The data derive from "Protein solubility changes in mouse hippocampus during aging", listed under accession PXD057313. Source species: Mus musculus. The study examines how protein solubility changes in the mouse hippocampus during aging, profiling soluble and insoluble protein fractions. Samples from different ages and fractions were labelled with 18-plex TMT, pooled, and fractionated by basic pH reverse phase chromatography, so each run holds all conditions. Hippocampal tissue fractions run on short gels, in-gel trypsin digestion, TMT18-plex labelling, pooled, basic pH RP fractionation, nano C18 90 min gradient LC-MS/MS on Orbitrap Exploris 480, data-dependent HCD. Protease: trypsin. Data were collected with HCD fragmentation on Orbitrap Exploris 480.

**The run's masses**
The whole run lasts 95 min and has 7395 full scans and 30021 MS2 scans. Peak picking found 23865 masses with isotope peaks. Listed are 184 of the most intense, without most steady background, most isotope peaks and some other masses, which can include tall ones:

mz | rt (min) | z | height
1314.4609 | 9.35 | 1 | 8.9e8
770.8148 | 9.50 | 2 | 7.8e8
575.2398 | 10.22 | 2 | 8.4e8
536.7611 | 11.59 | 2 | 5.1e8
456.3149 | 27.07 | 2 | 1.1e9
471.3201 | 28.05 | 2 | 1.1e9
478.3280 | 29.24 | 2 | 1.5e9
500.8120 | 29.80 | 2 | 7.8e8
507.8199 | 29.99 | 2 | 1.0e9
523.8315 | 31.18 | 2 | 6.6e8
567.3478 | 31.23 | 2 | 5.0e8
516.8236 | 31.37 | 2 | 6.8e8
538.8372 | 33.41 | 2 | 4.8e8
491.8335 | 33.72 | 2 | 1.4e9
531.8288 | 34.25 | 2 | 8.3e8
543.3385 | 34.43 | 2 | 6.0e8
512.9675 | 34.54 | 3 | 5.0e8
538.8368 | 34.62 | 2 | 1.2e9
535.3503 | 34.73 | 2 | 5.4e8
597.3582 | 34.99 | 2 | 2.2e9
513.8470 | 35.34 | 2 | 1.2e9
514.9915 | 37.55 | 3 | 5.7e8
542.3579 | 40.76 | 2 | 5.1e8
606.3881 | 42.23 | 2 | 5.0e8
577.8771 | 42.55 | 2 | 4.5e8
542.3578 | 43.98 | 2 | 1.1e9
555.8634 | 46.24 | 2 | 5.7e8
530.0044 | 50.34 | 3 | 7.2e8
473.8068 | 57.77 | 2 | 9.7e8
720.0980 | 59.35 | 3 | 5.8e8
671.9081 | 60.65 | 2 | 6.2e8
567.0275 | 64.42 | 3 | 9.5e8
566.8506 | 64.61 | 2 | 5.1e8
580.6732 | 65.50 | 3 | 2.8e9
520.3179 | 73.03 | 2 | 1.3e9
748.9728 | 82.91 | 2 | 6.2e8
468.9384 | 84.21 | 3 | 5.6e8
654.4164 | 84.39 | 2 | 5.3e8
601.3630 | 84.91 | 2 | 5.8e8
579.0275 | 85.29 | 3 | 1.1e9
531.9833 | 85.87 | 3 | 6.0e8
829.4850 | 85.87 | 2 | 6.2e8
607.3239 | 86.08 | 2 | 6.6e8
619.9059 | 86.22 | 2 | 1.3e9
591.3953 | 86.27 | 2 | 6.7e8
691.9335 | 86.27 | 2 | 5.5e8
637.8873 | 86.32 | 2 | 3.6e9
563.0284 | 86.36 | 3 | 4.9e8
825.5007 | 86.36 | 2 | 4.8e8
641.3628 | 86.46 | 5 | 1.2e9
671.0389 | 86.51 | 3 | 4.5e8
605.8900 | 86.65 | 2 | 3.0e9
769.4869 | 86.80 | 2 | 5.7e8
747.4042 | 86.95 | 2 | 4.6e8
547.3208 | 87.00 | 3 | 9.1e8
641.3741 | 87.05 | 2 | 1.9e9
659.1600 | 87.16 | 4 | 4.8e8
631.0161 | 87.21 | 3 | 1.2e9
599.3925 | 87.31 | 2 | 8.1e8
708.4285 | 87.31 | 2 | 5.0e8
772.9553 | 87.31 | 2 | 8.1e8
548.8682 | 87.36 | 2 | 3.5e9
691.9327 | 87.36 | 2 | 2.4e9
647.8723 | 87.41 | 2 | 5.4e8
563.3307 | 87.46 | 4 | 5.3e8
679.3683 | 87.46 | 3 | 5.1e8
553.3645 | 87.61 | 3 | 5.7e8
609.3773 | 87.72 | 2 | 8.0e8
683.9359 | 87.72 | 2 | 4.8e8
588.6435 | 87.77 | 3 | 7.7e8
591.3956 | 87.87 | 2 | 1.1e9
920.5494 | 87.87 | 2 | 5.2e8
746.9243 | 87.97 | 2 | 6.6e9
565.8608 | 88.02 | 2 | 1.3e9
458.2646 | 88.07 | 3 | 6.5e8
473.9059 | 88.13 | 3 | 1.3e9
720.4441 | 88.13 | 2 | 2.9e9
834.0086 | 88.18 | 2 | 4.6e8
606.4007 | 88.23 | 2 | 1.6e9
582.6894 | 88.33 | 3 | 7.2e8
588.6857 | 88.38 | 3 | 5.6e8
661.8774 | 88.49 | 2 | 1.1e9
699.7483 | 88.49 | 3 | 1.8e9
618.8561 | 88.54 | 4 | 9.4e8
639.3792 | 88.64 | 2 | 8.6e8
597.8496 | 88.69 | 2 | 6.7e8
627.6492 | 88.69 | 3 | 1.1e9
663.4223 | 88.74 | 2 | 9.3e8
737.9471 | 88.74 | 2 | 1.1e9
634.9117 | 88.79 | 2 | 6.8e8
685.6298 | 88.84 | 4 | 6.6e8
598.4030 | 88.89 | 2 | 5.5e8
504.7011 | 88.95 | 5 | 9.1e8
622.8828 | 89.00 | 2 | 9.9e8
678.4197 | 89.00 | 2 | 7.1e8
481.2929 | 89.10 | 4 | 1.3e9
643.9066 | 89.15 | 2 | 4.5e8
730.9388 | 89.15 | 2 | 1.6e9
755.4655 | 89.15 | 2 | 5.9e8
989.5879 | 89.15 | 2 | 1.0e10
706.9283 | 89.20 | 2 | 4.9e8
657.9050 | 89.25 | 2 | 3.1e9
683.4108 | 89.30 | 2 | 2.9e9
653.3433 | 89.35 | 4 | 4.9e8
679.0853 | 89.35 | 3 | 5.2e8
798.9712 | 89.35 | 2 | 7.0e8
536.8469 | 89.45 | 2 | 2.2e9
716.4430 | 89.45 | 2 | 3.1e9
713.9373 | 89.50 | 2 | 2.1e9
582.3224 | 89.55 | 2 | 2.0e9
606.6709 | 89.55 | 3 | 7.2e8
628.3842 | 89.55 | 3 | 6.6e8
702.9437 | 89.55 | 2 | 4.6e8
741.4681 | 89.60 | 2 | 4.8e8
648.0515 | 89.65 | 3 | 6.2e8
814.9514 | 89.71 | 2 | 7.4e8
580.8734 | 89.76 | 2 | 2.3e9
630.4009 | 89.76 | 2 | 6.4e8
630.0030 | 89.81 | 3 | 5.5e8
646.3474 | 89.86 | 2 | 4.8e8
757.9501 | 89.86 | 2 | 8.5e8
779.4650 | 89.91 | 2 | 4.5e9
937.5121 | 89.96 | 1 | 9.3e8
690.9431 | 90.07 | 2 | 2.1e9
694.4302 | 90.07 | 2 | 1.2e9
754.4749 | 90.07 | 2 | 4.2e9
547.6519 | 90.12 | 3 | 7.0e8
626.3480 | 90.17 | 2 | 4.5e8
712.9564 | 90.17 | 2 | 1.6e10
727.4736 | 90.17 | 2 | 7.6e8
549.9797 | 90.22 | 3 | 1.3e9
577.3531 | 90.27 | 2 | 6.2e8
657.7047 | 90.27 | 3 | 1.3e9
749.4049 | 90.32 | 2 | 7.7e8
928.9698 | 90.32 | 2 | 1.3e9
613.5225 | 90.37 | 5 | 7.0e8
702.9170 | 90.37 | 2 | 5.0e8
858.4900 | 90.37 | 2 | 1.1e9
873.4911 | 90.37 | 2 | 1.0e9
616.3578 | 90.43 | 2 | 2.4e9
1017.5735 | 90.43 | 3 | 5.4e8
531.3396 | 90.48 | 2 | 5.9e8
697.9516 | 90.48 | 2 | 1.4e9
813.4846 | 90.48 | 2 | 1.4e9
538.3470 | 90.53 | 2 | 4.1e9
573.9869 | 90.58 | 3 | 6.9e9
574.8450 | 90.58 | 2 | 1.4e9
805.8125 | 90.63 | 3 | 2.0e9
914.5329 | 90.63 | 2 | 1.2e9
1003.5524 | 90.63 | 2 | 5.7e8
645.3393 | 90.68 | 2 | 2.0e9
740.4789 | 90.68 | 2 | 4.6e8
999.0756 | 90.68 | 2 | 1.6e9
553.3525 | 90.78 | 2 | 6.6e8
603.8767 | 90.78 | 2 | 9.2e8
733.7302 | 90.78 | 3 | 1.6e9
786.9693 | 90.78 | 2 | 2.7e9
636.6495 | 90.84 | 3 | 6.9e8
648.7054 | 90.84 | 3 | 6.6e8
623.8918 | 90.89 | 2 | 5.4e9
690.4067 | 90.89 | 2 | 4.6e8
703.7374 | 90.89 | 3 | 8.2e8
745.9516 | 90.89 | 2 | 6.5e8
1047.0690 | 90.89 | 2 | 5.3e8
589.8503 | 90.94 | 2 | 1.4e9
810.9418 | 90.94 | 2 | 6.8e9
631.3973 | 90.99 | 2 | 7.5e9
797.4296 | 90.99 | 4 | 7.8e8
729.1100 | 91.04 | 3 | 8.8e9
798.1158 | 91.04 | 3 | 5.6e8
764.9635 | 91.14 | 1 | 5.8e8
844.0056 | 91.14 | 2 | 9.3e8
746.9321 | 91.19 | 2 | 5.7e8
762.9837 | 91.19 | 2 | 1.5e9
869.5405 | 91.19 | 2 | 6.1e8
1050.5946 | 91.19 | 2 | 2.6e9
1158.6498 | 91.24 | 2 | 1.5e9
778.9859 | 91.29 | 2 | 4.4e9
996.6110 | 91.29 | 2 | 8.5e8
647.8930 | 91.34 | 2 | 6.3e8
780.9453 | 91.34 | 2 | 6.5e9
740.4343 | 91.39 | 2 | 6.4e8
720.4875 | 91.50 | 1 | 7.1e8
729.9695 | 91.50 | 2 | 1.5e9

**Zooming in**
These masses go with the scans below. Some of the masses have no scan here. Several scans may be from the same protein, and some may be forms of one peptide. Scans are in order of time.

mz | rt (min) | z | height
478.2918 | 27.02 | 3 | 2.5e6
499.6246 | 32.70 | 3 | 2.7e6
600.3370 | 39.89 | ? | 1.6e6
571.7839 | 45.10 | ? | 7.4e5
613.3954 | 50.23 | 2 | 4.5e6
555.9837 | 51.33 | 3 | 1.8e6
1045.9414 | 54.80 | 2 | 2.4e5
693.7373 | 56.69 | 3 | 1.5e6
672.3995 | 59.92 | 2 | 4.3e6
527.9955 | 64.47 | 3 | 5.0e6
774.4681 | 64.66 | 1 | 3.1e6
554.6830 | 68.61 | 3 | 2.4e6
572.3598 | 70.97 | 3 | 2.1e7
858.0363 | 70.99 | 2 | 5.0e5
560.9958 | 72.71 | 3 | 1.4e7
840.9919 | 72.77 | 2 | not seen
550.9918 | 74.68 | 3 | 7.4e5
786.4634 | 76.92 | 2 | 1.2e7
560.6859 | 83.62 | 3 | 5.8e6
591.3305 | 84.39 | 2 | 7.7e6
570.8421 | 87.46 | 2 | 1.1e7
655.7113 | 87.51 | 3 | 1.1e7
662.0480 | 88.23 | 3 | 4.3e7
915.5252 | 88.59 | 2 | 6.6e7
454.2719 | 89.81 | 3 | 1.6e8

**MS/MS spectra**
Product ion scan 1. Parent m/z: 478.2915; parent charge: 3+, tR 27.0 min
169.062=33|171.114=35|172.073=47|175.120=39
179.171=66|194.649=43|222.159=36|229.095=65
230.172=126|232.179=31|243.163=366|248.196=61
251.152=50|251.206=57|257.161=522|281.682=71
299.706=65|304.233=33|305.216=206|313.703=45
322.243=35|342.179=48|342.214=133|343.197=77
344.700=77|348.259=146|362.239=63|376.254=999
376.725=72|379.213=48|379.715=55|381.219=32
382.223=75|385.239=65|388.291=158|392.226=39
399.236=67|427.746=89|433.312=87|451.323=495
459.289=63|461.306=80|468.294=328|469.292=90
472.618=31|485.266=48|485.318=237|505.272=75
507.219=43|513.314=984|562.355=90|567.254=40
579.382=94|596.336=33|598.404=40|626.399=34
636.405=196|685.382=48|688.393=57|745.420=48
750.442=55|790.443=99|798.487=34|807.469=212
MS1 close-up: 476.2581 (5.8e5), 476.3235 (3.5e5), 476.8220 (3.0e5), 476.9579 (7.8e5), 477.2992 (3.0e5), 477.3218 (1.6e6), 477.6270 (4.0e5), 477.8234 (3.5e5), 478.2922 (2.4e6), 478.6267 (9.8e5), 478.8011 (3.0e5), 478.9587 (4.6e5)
Identified fragments: [(451.323, "y1 +K[TMTpro]"), (579.382, "y2 +Q"), (636.405, "y3 +G"), (750.442, "y4 +N"), (807.469, "y5 +G"), (376.254, "b1 +[TMTpro]-A"), (513.314, "b2 +H"), (257.161, "b2++"), (626.399, "b3 +L"), (313.703, "b3++"), (342.214, "b4++ +G"), (399.236, "b5++ +N"), (427.746, "b6++ +G"), (433.312, "y1-H2O"), (562.355, "y2-NH3"), (281.682, "y2-NH3++"), (790.443, "y5-NH3"), (348.259, "a1"), (485.318, "a2"), (598.404, "a3"), (472.618, "precursor-NH3+++"), (171.114, "int. LG"), (172.073, "int. GN"), (229.095, "int. GNG"), (251.152, "int. HL"), (342.179, "int. LGNG"), (305.216, "cleaved tag")]
Best match: [TMTpro]-AHLGNGQK[TMTpro]
Confidence: 99%

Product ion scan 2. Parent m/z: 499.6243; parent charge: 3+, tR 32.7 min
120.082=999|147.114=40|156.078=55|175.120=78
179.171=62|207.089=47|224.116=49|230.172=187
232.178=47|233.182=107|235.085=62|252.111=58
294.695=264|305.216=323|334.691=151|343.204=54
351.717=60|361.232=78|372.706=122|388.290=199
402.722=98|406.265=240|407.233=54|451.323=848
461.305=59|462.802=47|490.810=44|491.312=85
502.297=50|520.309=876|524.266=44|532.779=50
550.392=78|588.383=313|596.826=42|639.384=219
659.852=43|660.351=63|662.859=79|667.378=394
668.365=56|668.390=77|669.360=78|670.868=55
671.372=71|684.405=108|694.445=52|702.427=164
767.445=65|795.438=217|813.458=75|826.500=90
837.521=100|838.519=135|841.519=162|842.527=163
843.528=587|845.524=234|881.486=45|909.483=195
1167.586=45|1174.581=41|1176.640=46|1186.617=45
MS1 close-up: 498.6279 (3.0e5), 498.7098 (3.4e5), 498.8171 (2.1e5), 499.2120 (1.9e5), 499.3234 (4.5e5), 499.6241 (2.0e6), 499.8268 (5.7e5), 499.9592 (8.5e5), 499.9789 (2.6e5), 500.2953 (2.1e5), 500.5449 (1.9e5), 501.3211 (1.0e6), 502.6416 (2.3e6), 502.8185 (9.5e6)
Identified fragments: [(451.323, "y1 +K[TMTpro]"), (588.383, "y2 +H"), (294.695, "y2++"), (702.427, "y3 +N"), (351.717, "y3++"), (406.265, "b1 +[TMTpro]-T"), (520.309, "b2 +N"), (667.378, "b3 +F"), (795.438, "b4 +Q"), (909.483, "b5 +N"), (343.204, "y3-NH3++"), (813.458, "y4-NH3"), (407.233, "y4-NH3++"), (502.297, "b2-H2O"), (639.384, "a3"), (767.445, "a4"), (881.486, "a5"), (224.116, "int. NH-CO"), (252.111, "int. NH"), (120.082, "imm F"), (305.216, "cleaved tag")]
Best match: [TMTpro]-TNFQNHK[TMTpro]
Confidence: 99%

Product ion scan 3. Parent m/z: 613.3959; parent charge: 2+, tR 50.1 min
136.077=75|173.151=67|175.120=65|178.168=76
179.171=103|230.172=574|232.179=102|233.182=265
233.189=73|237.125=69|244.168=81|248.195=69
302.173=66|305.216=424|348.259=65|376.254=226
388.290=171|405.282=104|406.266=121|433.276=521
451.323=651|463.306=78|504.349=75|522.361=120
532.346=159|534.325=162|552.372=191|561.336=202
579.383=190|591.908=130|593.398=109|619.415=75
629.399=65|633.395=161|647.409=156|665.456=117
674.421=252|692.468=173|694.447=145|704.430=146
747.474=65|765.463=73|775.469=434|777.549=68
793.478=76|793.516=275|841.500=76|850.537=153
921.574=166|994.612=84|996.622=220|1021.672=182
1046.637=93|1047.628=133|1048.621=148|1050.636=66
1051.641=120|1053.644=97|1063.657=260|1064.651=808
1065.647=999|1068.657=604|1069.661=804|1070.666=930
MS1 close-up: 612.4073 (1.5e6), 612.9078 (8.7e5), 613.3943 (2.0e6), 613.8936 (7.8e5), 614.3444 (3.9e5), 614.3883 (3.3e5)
Identified fragments: [(451.323, "y1 +K[TMTpro]"), (522.361, "y2 +A"), (593.398, "y3 +A"), (694.447, "y4 +T"), (793.516, "y5 +V"), (850.537, "y6 +G"), (376.254, "b1 +[TMTpro]-A"), (433.276, "b2 +G"), (532.346, "b3 +V"), (633.395, "b4 +T"), (704.430, "b5 +A"), (775.469, "b6 +A"), (348.259, "a1"), (405.282, "a2"), (504.349, "a3"), (747.474, "a6"), (305.216, "cleaved tag")]
Best match: [TMTpro]-AGVTAAK[TMTpro]
Confidence: 99%

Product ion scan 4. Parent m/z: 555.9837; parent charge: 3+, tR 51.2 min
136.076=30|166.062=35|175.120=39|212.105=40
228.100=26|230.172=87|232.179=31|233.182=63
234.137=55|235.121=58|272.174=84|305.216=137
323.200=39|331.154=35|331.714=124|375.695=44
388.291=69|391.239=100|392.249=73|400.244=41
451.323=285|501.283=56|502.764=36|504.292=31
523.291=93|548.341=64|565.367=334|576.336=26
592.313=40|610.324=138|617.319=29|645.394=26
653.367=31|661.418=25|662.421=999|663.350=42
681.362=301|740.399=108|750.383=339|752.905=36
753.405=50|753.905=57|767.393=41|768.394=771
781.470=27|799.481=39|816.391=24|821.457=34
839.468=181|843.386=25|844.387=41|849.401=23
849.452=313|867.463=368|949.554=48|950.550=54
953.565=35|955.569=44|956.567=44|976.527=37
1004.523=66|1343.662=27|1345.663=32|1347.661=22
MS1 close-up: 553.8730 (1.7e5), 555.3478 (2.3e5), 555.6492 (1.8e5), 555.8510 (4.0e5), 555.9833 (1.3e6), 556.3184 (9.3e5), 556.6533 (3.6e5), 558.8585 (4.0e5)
Identified fragments: [(451.323, "y1 +K[TMTpro]"), (565.367, "y2 +N"), (662.421, "y3 +P"), (331.714, "y3++"), (799.481, "y4 +H"), (400.244, "y4++"), (392.249, "b1 +[TMTpro]-S"), (523.291, "b2 +M"), (610.324, "b3 +S"), (681.362, "b4 +A"), (768.394, "b5 +S"), (867.463, "b6 +V"), (1004.523, "b7 +H"), (502.764, "b7++"), (548.341, "y2-NH3"), (645.394, "y3-NH3"), (323.200, "y3-NH3++"), (781.470, "y4-H2O"), (592.313, "b3-H2O"), (663.350, "b4-H2O"), (750.383, "b5-H2O"), (849.452, "b6-H2O"), (653.367, "a4"), (740.399, "a5"), (839.468, "a6"), (976.527, "a7"), (212.105, "int. PN"), (235.121, "int. HP"), (305.216, "cleaved tag")]
Best match: [TMTpro]-SMSASVHPNK[TMTpro]
Confidence: 99%

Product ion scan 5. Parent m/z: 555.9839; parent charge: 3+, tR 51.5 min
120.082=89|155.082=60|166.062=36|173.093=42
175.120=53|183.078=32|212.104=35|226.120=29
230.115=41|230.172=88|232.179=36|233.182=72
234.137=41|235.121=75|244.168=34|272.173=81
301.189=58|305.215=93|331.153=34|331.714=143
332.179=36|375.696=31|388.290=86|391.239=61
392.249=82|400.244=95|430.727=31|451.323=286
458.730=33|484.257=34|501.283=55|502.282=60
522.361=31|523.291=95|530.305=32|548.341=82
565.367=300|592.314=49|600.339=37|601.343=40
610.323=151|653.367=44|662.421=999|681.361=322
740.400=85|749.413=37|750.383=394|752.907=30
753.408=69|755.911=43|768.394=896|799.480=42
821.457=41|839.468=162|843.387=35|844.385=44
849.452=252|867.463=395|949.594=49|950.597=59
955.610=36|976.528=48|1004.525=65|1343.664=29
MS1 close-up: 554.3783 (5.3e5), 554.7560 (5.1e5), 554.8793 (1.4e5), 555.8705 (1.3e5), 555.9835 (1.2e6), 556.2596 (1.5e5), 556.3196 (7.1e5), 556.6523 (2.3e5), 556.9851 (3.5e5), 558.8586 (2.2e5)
The same precursor as scan 4 and at about the same time. Shared peaks include that scan's b6, b7, y1, y2, y3, y3++, y4 and y4++.
Identified fragments: [(451.323, "y1 +K[TMTpro]"), (565.367, "y2 +N"), (662.421, "y3 +P"), (331.714, "y3++"), (799.480, "y4 +H"), (400.244, "y4++"), (392.249, "b1 +[TMTpro]-S"), (523.291, "b2 +M"), (610.323, "b3 +S"), (681.361, "b4 +A"), (768.394, "b5 +S"), (867.463, "b6 +V"), (1004.525, "b7 +H"), (548.341, "y2-NH3"), (592.314, "b3-H2O"), (750.383, "b5-H2O"), (849.452, "b6-H2O"), (653.367, "a4"), (740.400, "a5"), (839.468, "a6"), (976.528, "a7"), (212.104, "int. PN"), (235.121, "int. HP"), (305.215, "cleaved tag")]
Best match: [TMTpro]-SMSASVHPNK[TMTpro]
Confidence: 99%

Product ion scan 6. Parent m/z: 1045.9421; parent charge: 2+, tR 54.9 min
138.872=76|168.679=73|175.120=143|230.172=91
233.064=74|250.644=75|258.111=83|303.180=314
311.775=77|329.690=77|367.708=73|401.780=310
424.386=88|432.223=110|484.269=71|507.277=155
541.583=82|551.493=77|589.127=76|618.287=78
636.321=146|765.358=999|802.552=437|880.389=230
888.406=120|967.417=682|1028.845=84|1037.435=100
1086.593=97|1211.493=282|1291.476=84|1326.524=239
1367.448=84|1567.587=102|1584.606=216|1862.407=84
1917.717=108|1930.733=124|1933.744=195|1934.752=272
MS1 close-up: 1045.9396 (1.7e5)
Identified fragments: [(175.120, "y1 +R"), (303.180, "y2 +Q"), (432.223, "y3 +E"), (618.287, "y5 +GE"), (967.417, "y8 +SDF"), (1584.606, "y13"), (507.277, "b2 +[TMTpro]-SD"), (636.321, "b3 +E"), (765.358, "b4 +E"), (880.389, "b5 +D"), (1211.493, "b8 +EDS"), (1326.524, "b9 +D"), (1567.587, "y13-NH3"), (1037.435, "precursor-NH3++"), (258.111, "int. EQ")]
Best match: [TMTpro]-SDEEDEDSDFGEEQR
Confidence: 99%

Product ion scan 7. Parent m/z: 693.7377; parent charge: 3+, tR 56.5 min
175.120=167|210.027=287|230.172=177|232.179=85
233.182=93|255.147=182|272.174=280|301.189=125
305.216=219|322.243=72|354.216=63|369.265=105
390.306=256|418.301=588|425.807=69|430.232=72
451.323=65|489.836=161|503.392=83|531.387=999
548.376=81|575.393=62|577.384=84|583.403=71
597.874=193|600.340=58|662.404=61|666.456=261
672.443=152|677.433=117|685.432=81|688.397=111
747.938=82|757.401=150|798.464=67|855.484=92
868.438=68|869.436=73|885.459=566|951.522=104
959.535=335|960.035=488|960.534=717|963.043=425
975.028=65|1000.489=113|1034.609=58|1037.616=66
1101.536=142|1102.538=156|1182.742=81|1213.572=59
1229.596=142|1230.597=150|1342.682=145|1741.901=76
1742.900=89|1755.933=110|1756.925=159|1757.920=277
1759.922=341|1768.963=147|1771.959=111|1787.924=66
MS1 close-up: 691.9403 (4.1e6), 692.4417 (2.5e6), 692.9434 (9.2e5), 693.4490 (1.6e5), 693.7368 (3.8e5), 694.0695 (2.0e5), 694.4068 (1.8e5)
Identified fragments: [(175.120, "y1 +R"), (272.174, "y2 +P"), (757.401, "y7"), (885.459, "y8 +Q"), (1000.489, "y9 +D"), (1101.536, "y10 +T"), (1229.596, "y11 +Q"), (1342.682, "y12 +I"), (369.265, "b1++ +[TMTpro]-K[TMTpro]"), (425.807, "b2++ +I"), (489.836, "b3++ +Q"), (597.874, "b5++ +TD"), (255.147, "y2-NH3"), (354.216, "y3-NH3"), (868.438, "y8-NH3"), (305.216, "cleaved tag"), (869.436, "y8-NH3 M+1"), (1102.538, "y10 M+1"), (1230.597, "y11 M+1")]
Best match: [TMTpro]-K[TMTpro]IQTDQGNTNVPR
Confidence: 99%

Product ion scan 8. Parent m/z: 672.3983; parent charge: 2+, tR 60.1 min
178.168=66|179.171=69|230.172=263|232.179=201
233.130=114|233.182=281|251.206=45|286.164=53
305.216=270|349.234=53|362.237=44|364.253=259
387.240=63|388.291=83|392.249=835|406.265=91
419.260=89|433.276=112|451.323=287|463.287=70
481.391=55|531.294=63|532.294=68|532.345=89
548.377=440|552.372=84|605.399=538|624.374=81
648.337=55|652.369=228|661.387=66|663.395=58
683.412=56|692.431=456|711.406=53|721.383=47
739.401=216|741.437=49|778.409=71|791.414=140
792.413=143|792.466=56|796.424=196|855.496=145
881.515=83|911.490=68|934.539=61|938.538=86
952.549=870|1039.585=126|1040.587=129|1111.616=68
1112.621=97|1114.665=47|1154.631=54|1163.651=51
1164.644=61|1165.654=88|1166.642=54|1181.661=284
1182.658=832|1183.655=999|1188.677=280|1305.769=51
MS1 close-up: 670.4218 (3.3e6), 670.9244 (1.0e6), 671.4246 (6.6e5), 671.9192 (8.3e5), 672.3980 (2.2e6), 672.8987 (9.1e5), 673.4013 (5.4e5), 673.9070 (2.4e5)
Identified fragments: [(451.323, "y1 +K[TMTpro]"), (548.377, "y2 +P"), (605.399, "y3 +G"), (692.431, "y4 +S"), (855.496, "y5 +Y"), (952.549, "y6 +P"), (392.249, "b1 +[TMTpro]-S"), (652.369, "b3 +PY"), (739.401, "b4 +S"), (796.424, "b5 +G"), (934.539, "y6-H2O"), (721.383, "b4-H2O"), (778.409, "b5-H2O"), (364.253, "a1"), (624.374, "a3"), (711.406, "a4"), (663.395, "precursor-H2O++"), (305.216, "cleaved tag")]
Best match: [TMTpro]-SPYSGPK[TMTpro]
Confidence: 99%

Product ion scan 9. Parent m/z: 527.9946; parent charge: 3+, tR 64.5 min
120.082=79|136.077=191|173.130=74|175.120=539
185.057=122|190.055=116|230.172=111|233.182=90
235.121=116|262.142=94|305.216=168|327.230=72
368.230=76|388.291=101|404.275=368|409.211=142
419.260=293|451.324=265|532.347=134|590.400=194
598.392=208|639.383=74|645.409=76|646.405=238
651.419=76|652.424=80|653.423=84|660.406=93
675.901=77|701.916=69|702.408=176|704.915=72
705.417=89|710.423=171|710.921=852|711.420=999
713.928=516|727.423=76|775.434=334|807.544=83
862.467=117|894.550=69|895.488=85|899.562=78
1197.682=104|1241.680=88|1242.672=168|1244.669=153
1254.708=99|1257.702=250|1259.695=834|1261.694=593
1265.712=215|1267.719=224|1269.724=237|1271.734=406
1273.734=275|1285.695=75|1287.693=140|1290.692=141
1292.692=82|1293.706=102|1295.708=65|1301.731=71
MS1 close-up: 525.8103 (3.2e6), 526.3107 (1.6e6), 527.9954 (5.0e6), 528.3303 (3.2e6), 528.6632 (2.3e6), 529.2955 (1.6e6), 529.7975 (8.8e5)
Identified fragments: [(175.120, "y1 +R"), (807.544, "y4 +SIK[TMTpro]"), (404.275, "y4++"), (419.260, "b1 +[TMTpro]-N"), (532.347, "b2 +L"), (660.406, "b3 +Q"), (775.434, "b4 +D"), (862.467, "b5 +S"), (590.400, "y2-NH3"), (305.216, "cleaved tag")]
Best match: [TMTpro]-NLQDSIK[TMTpro]R
Confidence: 99%

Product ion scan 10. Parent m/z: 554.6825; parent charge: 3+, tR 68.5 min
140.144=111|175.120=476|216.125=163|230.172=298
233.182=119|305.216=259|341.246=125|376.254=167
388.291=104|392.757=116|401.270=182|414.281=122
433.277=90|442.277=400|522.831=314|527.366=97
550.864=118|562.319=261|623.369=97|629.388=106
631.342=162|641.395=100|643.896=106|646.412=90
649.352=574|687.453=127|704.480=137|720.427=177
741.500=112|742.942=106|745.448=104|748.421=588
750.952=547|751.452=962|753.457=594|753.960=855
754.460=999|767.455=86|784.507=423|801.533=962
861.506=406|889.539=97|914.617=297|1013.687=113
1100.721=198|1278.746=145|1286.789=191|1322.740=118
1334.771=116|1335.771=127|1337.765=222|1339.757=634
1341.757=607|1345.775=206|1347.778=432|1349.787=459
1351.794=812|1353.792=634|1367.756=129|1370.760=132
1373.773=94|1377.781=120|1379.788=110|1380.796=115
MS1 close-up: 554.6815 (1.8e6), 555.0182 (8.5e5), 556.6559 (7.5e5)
Identified fragments: [(175.120, "y1 +R"), (704.480, "y3 +PK[TMTpro]"), (801.533, "y4 +P"), (401.270, "y4++"), (914.617, "y5 +L"), (1013.687, "y6 +V"), (1100.721, "y7 +S"), (550.864, "y7++"), (1286.789, "y9 +GE"), (643.896, "y9++"), (376.254, "b1 +[TMTpro]-A"), (433.277, "b2 +G"), (562.319, "b3 +E"), (649.352, "b4 +S"), (748.421, "b5 +V"), (861.506, "b6 +L"), (687.453, "y3-NH3"), (784.507, "y4-NH3"), (392.757, "y4-NH3++"), (631.342, "b4-H2O"), (720.427, "a5"), (305.216, "cleaved tag")]
Best match: [TMTpro]-AGESVLPPK[TMTpro]R
Confidence: 99%

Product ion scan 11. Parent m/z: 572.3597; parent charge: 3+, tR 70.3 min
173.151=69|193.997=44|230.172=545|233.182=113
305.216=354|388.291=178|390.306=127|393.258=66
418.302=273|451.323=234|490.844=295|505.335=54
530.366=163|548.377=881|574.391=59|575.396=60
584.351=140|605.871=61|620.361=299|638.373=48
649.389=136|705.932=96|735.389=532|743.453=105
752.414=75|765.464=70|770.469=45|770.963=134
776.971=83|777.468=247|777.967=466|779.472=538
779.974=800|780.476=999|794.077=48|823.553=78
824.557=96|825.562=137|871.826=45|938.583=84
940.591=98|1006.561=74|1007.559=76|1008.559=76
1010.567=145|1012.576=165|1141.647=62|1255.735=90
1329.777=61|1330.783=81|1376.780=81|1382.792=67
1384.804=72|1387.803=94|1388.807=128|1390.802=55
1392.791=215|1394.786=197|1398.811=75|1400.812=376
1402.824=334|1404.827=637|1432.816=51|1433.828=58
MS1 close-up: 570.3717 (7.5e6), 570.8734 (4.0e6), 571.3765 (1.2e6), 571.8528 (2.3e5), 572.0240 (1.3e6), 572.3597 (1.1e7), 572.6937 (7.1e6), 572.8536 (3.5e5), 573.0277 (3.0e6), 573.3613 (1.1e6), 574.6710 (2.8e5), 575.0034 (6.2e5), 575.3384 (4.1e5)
Identified fragments: [(451.323, "y1 +K[TMTpro]"), (548.377, "y2 +P"), (490.844, "y3++ +K[TMTpro]"), (605.871, "y5++ +DD"), (649.389, "y6++ +S"), (418.302, "b1 +[TMTpro]-L"), (505.335, "b2 +S"), (620.361, "b3 +D"), (735.389, "b4 +D"), (584.351, "b5++ +K[TMTpro]"), (530.366, "y2-H2O"), (390.306, "a1"), (305.216, "cleaved tag")]
Best match: [TMTpro]-LSDDK[TMTpro]PK[TMTpro]
Confidence: 99%

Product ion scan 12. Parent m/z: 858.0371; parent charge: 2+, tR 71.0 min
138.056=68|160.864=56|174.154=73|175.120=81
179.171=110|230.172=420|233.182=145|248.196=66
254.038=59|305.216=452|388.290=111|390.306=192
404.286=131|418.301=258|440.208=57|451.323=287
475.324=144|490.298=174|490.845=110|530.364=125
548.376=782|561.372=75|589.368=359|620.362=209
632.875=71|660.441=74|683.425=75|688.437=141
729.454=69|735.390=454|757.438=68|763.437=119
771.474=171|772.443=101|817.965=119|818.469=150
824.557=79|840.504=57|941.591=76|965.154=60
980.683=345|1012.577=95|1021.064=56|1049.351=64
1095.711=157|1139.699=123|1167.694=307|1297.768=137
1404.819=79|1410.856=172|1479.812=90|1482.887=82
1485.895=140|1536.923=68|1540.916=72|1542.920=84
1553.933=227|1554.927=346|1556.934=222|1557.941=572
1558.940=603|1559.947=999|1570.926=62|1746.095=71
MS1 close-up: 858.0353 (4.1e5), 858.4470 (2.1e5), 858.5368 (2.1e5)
Same neutral mass as scan 11, in a different charge state. Recurring here: that scan's b1, b3, b4, y1 and y2.
Identified fragments: [(451.323, "y1 +K[TMTpro]"), (548.376, "y2 +P"), (980.683, "y3 +K[TMTpro]"), (1095.711, "y4 +D"), (1297.768, "y6 +SD"), (418.301, "b1 +[TMTpro]-L"), (620.362, "b3 +SD"), (735.390, "b4 +D"), (1167.694, "b5 +K[TMTpro]"), (632.875, "b6++ +P"), (530.364, "y2-H2O"), (390.306, "a1"), (1139.699, "a5"), (305.216, "cleaved tag")]
Best match: [TMTpro]-LSDDK[TMTpro]PK[TMTpro]
Confidence: 98%

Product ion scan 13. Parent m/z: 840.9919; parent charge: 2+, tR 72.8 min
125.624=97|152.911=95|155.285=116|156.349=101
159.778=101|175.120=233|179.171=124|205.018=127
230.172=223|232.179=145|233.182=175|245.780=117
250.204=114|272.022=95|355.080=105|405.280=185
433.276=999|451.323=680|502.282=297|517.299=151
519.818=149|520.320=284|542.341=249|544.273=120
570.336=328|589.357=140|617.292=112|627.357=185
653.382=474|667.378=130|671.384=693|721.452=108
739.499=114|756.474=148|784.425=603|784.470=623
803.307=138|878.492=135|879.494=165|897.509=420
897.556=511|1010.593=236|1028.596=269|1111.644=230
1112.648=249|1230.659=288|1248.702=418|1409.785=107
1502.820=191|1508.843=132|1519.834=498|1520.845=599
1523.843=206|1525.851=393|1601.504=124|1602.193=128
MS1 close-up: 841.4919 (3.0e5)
Identified fragments: [(451.323, "y1 +K[TMTpro]"), (653.382, "y3 +SD"), (784.425, "y4 +M"), (897.509, "y5 +L"), (1010.593, "y6 +I"), (1111.644, "y7 +T"), (1248.702, "y8 +H"), (433.276, "b1 +[TMTpro]-Q"), (570.336, "b2 +H"), (671.384, "b3 +T"), (784.470, "b4 +I"), (897.556, "b5 +L"), (1028.596, "b6 +M"), (1230.659, "b8 +SD"), (879.494, "y5-H2O"), (405.280, "a1"), (542.341, "a2"), (756.474, "a4"), (1112.648, "y7 M+1")]
Best match: [TMTpro]-QHTILMSDK[TMTpro]
Confidence: 99%

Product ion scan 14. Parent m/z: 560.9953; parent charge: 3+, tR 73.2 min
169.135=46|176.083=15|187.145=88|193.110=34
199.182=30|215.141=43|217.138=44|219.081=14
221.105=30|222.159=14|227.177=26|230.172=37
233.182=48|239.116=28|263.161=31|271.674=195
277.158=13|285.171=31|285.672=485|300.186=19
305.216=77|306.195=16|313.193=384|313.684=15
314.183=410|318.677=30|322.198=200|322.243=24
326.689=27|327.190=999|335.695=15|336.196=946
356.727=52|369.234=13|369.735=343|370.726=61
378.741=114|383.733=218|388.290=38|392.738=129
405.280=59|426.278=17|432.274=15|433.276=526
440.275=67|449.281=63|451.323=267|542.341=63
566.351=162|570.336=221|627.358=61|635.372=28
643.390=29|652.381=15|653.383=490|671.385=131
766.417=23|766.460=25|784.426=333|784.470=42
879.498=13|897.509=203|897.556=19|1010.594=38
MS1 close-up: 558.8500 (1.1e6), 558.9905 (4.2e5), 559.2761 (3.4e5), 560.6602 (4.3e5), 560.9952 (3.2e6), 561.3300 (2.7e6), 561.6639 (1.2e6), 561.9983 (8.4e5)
The same neutral mass as scan 13, at another charge and at about the same time. The peaks in common include scan 13's b3, b4, b5, y1, y3, y4, y5 and y6.
Identified fragments: [(451.323, "y1 +K[TMTpro]"), (566.351, "y2 +D"), (653.383, "y3 +S"), (784.426, "y4 +M"), (897.509, "y5 +L"), (1010.594, "y6 +I"), (433.276, "b1 +[TMTpro]-Q"), (570.336, "b2 +H"), (285.672, "b2++"), (671.385, "b3 +T"), (336.196, "b3++"), (784.470, "b4 +I"), (392.738, "b4++"), (897.556, "b5 +L"), (449.281, "b5++"), (635.372, "y3-H2O"), (766.417, "y4-H2O"), (879.498, "y5-H2O"), (277.158, "b2-NH3++"), (766.460, "b4-H2O"), (383.733, "b4-H2O++"), (440.275, "b5-H2O++"), (405.280, "a1"), (542.341, "a2"), (643.390, "a3"), (187.145, "int. TI-CO"), (199.182, "int. IL-CO"), (215.141, "int. TI"), (219.081, "int. MS"), (221.105, "int. HT-H2O"), (227.177, "int. IL"), (239.116, "int. HT"), (305.216, "cleaved tag")]
Best match: [TMTpro]-QHTILMSDK[TMTpro]
Confidence: 99%

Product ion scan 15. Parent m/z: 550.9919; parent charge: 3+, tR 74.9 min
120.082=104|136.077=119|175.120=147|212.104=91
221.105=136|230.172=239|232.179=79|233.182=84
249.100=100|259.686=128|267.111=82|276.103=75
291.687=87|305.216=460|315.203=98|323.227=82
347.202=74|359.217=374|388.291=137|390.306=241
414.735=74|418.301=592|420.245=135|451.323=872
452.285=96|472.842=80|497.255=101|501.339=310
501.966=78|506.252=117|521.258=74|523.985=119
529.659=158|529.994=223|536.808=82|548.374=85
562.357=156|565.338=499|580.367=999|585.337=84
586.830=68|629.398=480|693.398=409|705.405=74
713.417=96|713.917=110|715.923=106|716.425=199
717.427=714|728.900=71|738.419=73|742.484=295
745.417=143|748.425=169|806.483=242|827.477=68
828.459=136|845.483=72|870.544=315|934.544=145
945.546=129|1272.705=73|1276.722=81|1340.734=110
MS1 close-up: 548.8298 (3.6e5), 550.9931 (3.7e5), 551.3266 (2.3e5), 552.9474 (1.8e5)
Identified fragments: [(451.323, "y1 +K[TMTpro]"), (580.367, "y2 +E"), (717.427, "y3 +H"), (359.217, "y3++"), (845.483, "y4 +Q"), (418.301, "b1 +[TMTpro]-L"), (565.338, "b2 +M[Oxidation]"), (693.398, "b3 +Q"), (806.483, "b4 +L"), (934.544, "b5 +Q"), (562.357, "y2-H2O"), (827.477, "y4-H2O"), (828.459, "y4-NH3"), (414.735, "y4-NH3++"), (501.339, "b2-CH4SO"), (629.398, "b3-CH4SO"), (742.484, "b4-CH4SO"), (870.544, "b5-CH4SO"), (390.306, "a1"), (529.659, "precursor-CH4SO+++"), (249.100, "int. HE-H2O"), (267.111, "int. HE"), (276.103, "int. M[Oxidation]Q"), (305.216, "cleaved tag"), (529.994, "precursor-CH4SO+++ M+1")]
Best match: [TMTpro]-LM[Oxidation]QLQHEK[TMTpro]
Confidence: 99%

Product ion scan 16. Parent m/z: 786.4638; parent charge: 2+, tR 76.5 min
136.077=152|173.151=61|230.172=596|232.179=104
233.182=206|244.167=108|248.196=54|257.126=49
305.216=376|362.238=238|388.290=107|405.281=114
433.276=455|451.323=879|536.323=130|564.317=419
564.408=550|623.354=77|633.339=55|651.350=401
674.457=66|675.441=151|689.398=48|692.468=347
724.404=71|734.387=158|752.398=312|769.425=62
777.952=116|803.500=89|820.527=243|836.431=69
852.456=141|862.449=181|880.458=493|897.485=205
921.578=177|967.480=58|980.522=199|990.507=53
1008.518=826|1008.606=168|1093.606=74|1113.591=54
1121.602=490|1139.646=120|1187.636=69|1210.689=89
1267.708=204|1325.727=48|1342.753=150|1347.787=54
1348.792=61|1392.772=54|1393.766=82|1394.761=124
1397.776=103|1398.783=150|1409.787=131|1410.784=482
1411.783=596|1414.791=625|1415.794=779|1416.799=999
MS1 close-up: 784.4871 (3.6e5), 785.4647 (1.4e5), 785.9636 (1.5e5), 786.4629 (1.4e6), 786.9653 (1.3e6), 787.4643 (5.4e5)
Identified fragments: [(451.323, "y1 +K[TMTpro]"), (564.408, "y2 +I"), (692.468, "y3 +Q"), (820.527, "y4 +Q"), (921.578, "y5 +T"), (1008.606, "y6 +S"), (1139.646, "y7 +M"), (1210.689, "y8 +A"), (362.238, "b1 +[TMTpro]-G"), (433.276, "b2 +A"), (564.317, "b3 +M"), (651.350, "b4 +S"), (752.398, "b5 +T"), (880.458, "b6 +Q"), (1008.518, "b7 +Q"), (1121.602, "b8 +I"), (674.457, "y3-H2O"), (675.441, "y3-NH3"), (803.500, "y4-NH3"), (633.339, "b4-H2O"), (734.387, "b5-H2O"), (862.449, "b6-H2O"), (990.507, "b7-H2O"), (405.281, "a2"), (536.323, "a3"), (623.354, "a4"), (724.404, "a5"), (980.522, "a7"), (1093.606, "a8"), (777.952, "precursor-NH3++"), (257.126, "int. QQ"), (305.216, "cleaved tag")]
Best match: [TMTpro]-GAMSTQQIK[TMTpro]
Confidence: 99%

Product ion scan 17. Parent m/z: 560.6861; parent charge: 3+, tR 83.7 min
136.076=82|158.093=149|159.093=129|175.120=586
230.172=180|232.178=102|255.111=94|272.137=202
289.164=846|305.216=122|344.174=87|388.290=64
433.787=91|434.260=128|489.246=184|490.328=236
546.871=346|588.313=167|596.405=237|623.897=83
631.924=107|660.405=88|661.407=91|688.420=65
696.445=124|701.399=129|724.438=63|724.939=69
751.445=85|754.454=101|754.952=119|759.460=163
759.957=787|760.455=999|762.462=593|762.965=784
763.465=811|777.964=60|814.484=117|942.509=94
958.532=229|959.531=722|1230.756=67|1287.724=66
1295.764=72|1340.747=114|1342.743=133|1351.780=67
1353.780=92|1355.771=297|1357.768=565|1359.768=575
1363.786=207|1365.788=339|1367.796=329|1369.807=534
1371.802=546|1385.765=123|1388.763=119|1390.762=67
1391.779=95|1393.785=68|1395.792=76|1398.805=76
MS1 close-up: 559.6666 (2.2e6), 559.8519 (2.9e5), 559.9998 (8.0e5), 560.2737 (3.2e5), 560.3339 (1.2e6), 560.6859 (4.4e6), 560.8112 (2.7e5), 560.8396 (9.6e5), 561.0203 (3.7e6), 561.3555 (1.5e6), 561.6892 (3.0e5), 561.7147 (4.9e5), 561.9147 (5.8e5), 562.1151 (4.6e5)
Identified fragments: [(175.120, "y1 +R"), (289.164, "y2 +N"), (489.246, "y4 +AE"), (588.313, "y5 +V"), (701.399, "y6 +L"), (814.484, "y7 +L"), (623.897, "y8++ +K[TMTpro]"), (434.260, "b1 +[TMTpro]-E"), (433.787, "b2++ +K[TMTpro]"), (490.328, "b3++ +L"), (546.871, "b4++ +L"), (596.405, "b5++ +V"), (631.924, "b6++ +A"), (696.445, "b7++ +E"), (158.093, "y1-NH3"), (272.137, "y2-NH3"), (305.216, "cleaved tag")]
Best match: [TMTpro]-EK[TMTpro]LLVAENR
Confidence: 99%

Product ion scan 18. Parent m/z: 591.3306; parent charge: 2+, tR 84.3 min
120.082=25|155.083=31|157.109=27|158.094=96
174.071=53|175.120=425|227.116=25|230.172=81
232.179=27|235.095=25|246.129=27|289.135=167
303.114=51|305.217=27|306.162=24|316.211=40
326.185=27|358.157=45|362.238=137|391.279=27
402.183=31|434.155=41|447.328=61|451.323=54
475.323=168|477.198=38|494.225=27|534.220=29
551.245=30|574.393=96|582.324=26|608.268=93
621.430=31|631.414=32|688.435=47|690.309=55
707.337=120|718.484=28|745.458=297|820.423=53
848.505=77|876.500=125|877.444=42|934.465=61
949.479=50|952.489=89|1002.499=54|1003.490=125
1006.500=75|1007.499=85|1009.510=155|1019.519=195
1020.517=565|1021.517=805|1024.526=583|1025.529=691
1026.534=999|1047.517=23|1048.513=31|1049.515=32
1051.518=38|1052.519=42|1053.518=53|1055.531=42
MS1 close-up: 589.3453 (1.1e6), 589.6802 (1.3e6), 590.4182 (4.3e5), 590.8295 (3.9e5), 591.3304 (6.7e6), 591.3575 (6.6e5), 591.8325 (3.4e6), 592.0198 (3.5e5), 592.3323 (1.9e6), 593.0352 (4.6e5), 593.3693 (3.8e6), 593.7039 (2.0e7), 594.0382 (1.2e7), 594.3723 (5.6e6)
Identified fragments: [(175.120, "y1 +R"), (306.162, "y2 +M"), (494.225, "y4 +GM"), (551.245, "y5 +G"), (608.268, "y6 +G"), (707.337, "y7 +V"), (820.423, "y8 +I"), (362.238, "b1 +[TMTpro]-G"), (475.323, "b2 +I"), (574.393, "b3 +V"), (631.414, "b4 +G"), (688.435, "b5 +G"), (745.458, "b6 +G"), (876.500, "b7 +M"), (157.109, "y1-H2O"), (158.094, "y1-NH3"), (289.135, "y2-NH3"), (477.198, "y4-NH3"), (534.220, "y5-NH3"), (690.309, "y7-NH3"), (447.328, "a2"), (848.505, "a7"), (582.324, "precursor-H2O++"), (303.114, "int. GGGM"), (305.217, "cleaved tag")]
Best match: [TMTpro]-GIVGGGMMR
Confidence: 99%

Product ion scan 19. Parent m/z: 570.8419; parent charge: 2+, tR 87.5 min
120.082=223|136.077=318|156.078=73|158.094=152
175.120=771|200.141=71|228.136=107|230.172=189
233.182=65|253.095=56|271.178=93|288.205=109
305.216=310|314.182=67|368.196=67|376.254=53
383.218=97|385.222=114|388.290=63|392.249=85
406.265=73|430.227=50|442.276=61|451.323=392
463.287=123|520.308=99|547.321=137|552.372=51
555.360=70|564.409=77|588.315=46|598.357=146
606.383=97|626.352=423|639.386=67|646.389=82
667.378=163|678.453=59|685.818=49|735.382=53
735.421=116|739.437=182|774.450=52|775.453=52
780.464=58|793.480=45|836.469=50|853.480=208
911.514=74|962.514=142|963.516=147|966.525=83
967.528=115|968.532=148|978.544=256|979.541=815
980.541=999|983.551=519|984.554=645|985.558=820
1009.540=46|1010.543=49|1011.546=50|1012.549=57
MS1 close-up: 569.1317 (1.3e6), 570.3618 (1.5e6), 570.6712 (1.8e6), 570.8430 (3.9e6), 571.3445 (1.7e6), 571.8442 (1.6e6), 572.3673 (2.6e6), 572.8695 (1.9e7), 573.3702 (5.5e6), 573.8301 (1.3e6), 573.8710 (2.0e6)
Identified fragments: [(175.120, "y1 +R"), (288.205, "y2 +L"), (735.421, "y6"), (406.265, "b1 +[TMTpro]-T"), (463.287, "b2 +G"), (626.352, "b3 +Y"), (739.437, "b4 +L"), (853.480, "b5 +N"), (158.094, "y1-NH3"), (271.178, "y2-NH3"), (385.222, "y3-NH3"), (598.357, "a3"), (136.077, "imm Y"), (305.216, "cleaved tag")]
Best match: [TMTpro]-TGYLNLR
Confidence: 99%

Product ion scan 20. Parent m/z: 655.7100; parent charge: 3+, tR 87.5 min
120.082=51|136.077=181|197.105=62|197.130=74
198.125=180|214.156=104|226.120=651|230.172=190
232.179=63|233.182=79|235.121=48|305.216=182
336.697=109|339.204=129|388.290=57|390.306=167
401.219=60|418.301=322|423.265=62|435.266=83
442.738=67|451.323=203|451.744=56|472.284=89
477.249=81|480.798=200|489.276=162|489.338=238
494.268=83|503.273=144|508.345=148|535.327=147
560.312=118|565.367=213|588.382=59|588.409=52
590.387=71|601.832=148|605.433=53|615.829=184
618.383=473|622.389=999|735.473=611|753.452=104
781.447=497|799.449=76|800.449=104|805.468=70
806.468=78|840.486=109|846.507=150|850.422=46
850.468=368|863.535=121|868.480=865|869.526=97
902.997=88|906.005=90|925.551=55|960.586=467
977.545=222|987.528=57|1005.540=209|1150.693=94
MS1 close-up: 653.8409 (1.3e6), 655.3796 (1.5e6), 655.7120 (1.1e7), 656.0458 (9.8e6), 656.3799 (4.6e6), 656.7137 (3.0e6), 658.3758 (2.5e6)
Identified fragments: [(451.323, "y1 +K[TMTpro]"), (508.345, "y2 +G"), (565.367, "y3 +G"), (622.389, "y4 +G"), (735.473, "y5 +L"), (863.535, "y6 +Q"), (960.586, "y7 +P"), (480.798, "y7++"), (418.301, "b1 +[TMTpro]-I"), (489.338, "b2 +A"), (618.383, "b3 +E"), (781.447, "b4 +Y"), (868.480, "b5 +S"), (1005.540, "b6 +H"), (503.273, "b6++"), (615.829, "b8++ +PQ"), (846.507, "y6-NH3"), (472.284, "y7-NH3++"), (850.468, "b5-H2O"), (987.528, "b6-H2O"), (494.268, "b6-H2O++"), (390.306, "a1"), (590.387, "a3"), (753.452, "a4"), (840.486, "a5"), (977.545, "a6"), (198.125, "int. PQ-CO"), (226.120, "int. PQ"), (235.121, "int. HP"), (339.204, "int. PQL"), (136.077, "imm Y"), (305.216, "cleaved tag")]
Best match: [TMTpro]-IAEYSHPQLGGGK[TMTpro]
Confidence: 99%

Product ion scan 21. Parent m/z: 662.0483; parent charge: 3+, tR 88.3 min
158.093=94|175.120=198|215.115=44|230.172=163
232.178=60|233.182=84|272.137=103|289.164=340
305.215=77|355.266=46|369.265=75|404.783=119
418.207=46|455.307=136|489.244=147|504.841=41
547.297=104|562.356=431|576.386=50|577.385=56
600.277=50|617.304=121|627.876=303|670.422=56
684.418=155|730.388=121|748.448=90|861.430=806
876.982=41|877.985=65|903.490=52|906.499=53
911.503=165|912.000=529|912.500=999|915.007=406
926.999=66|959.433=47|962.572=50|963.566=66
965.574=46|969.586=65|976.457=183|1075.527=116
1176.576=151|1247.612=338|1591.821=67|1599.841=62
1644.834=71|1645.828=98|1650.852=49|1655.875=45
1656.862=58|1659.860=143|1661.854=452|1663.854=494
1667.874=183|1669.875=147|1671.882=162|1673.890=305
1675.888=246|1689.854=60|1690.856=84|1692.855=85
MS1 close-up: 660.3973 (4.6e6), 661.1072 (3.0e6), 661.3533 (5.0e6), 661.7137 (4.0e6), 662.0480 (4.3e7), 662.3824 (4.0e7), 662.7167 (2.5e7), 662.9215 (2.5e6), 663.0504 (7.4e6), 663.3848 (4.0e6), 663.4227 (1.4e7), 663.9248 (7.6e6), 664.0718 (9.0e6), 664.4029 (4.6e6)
Identified fragments: [(175.120, "y1 +R"), (289.164, "y3 +GG"), (418.207, "y4 +E"), (489.244, "y5 +A"), (617.304, "y6 +Q"), (730.388, "y7 +L"), (861.430, "y8 +M"), (976.457, "y9 +D"), (1075.527, "y10 +V"), (1176.576, "y11 +T"), (1247.612, "y12 +A"), (369.265, "b1++ +[TMTpro]-K[TMTpro]"), (404.783, "b2++ +A"), (455.307, "b3++ +T"), (504.841, "b4++ +V"), (562.356, "b5++ +D"), (627.876, "b6++ +M"), (684.418, "b7++ +L"), (748.448, "b8++ +Q"), (158.093, "y1-NH3"), (215.115, "y2-NH3"), (272.137, "y3-NH3"), (600.277, "y6-NH3"), (959.433, "y9-NH3"), (305.215, "cleaved tag")]
Best match: [TMTpro]-K[TMTpro]ATVDMLQAEGGR
Confidence: 99%

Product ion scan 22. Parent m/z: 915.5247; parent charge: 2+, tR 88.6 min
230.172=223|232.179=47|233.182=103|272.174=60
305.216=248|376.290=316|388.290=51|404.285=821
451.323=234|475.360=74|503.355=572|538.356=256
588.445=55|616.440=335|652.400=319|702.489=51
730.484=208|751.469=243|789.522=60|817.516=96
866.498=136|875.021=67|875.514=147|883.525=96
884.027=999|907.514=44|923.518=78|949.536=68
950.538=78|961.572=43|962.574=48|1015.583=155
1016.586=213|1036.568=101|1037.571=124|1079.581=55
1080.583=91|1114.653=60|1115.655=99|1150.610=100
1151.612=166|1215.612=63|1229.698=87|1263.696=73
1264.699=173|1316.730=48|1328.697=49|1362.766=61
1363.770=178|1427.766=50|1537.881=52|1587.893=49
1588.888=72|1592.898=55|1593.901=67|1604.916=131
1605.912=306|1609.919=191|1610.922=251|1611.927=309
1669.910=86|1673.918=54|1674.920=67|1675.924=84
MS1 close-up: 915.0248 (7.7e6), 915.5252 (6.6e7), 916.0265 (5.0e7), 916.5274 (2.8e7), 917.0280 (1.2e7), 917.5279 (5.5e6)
Identified fragments: [(451.323, "y1 +K[TMTpro]"), (538.356, "y2 +S"), (652.400, "y3 +N"), (751.469, "y4 +V"), (866.498, "y5 +D"), (404.285, "b1 +[TMTpro]-V"), (503.355, "b2 +V"), (616.440, "b3 +L"), (730.484, "b4 +N"), (817.516, "b5 +S"), (1079.581, "b7 +M[Oxidation]D"), (949.536, "y6-CH4SO"), (1036.568, "y7-CH4SO"), (1150.610, "y8-CH4SO"), (1263.696, "y9-CH4SO"), (1362.766, "y10-CH4SO"), (1015.583, "b7-CH4SO"), (1114.653, "b8-CH4SO"), (376.290, "a1"), (475.360, "a2"), (588.445, "a3"), (702.489, "a4"), (789.522, "a5"), (883.525, "precursor-CH4SO++"), (305.216, "cleaved tag"), (950.538, "y6-CH4SO M+1"), (1037.571, "y7-CH4SO M+1")]
Best match: [TMTpro]-VVLNSM[Oxidation]DVNSK[TMTpro]
Confidence: 99%

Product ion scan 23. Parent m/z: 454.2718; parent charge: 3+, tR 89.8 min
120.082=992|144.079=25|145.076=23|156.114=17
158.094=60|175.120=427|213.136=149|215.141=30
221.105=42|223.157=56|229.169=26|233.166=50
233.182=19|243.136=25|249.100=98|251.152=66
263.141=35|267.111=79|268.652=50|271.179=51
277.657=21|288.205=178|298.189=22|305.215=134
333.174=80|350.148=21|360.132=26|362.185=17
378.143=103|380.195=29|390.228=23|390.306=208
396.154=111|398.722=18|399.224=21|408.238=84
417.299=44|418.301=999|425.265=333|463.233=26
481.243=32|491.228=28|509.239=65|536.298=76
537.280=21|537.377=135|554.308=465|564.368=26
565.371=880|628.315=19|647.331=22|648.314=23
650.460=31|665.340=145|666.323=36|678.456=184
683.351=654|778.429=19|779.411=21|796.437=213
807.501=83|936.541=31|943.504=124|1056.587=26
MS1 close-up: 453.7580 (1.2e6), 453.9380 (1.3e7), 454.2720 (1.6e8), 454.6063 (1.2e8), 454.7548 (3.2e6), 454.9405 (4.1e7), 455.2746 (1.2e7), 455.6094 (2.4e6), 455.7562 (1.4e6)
Identified fragments: [(175.120, "y1 +R"), (288.205, "y2 +I"), (425.265, "y3 +H"), (213.136, "y3++"), (554.308, "y4 +E"), (277.657, "y4++"), (683.351, "y5 +E"), (796.437, "y6 +L"), (398.722, "y6++"), (943.504, "y7 +F"), (418.301, "b1 +[TMTpro]-L"), (565.371, "b2 +F"), (678.456, "b3 +L"), (807.501, "b4 +E"), (936.541, "b5 +E"), (158.094, "y1-NH3"), (271.179, "y2-NH3"), (408.238, "y3-NH3"), (536.298, "y4-H2O"), (537.280, "y4-NH3"), (268.652, "y4-H2O++"), (665.340, "y5-H2O"), (666.323, "y5-NH3"), (333.174, "y5-H2O++"), (778.429, "y6-H2O"), (779.411, "y6-NH3"), (390.306, "a1"), (537.377, "a2"), (650.460, "a3"), (215.141, "int. LE-CO"), (223.157, "int. HI-CO"), (243.136, "int. LE"), (249.100, "int. EH-H2O"), (251.152, "int. HI"), (267.111, "int. EH"), (362.185, "int. EHI-H2O"), (378.143, "int. EEH-H2O"), (380.195, "int. EHI"), (396.154, "int. EEH"), (509.239, "int. LEEH"), (120.082, "imm F"), (305.215, "cleaved tag")]
Best match: [TMTpro]-LFLEEHIR
Confidence: 99%

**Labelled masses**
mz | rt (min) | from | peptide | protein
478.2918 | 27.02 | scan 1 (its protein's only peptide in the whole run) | [TMTpro]-AHLGNGQK[TMTpro] | G6pc3 (rests on one peptide)
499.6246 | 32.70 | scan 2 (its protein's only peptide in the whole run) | [TMTpro]-TNFQNHK[TMTpro] | Rock1 (rests on one peptide)
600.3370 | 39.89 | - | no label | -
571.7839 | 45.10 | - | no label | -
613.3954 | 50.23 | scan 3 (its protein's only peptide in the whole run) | [TMTpro]-AGVTAAK[TMTpro] | Cpt2 (rests on one peptide)
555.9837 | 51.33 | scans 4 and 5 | [TMTpro]-SMSASVHPNK[TMTpro] | Mark2
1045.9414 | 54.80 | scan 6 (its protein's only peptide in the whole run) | [TMTpro]-SDEEDEDSDFGEEQR | Gpam (rests on one peptide)
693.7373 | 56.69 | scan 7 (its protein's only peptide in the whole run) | [TMTpro]-K[TMTpro]IQTDQGNTNVPR | gag-pol (rests on one peptide)
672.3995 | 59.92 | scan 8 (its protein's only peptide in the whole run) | [TMTpro]-SPYSGPK[TMTpro] | Rbm39 (rests on one peptide)
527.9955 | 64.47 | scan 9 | [TMTpro]-NLQDSIK[TMTpro]R | Macf1
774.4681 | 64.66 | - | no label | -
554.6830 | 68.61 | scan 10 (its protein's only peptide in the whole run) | [TMTpro]-AGESVLPPK[TMTpro]R | Prrc2c (rests on one peptide)
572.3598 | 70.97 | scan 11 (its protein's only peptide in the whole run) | [TMTpro]-LSDDK[TMTpro]PK[TMTpro] | Fkbp3 (rests on one peptide)
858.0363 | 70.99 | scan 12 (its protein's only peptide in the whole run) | [TMTpro]-LSDDK[TMTpro]PK[TMTpro] | Fkbp3 (rests on one peptide)
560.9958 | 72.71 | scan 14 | [TMTpro]-QHTILMSDK[TMTpro] | Macf1
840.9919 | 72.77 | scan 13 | [TMTpro]-QHTILMSDK[TMTpro] | Macf1
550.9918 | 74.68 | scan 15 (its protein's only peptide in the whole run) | [TMTpro]-LM[Oxidation]QLQHEK[TMTpro] | Ccdc6 (rests on one peptide)
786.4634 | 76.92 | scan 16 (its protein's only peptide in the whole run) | [TMTpro]-GAMSTQQIK[TMTpro] | Aars1 (rests on one peptide)
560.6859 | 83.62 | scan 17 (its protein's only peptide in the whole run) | [TMTpro]-EK[TMTpro]LLVAENR | Clip2 (rests on one peptide)
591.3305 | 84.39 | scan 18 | [TMTpro]-GIVGGGMMR | G3bp2
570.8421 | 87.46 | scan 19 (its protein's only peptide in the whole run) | [TMTpro]-TGYLNLR | Appl2 (rests on one peptide)
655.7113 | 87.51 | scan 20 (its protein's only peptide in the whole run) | [TMTpro]-IAEYSHPQLGGGK[TMTpro] | Pcdh17 (rests on one peptide)
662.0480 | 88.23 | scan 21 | [TMTpro]-K[TMTpro]ATVDMLQAEGGR | Macf1
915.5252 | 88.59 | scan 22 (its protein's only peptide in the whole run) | [TMTpro]-VVLNSM[Oxidation]DVNSK[TMTpro] | Sirpa (rests on one peptide)
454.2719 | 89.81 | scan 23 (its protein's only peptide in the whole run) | [TMTpro]-LFLEEHIR | Fam81a (rests on one peptide)

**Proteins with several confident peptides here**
- Scans 9, 13, 14 and 21: 3 peptides of Microtubule-actin cross-linking factor 1, isoforms 1/2/3/4 (Macf1, Q9QXZ0). These scans cover residues 332-340, 804-811 and 5357-5369 of its 7354 residues.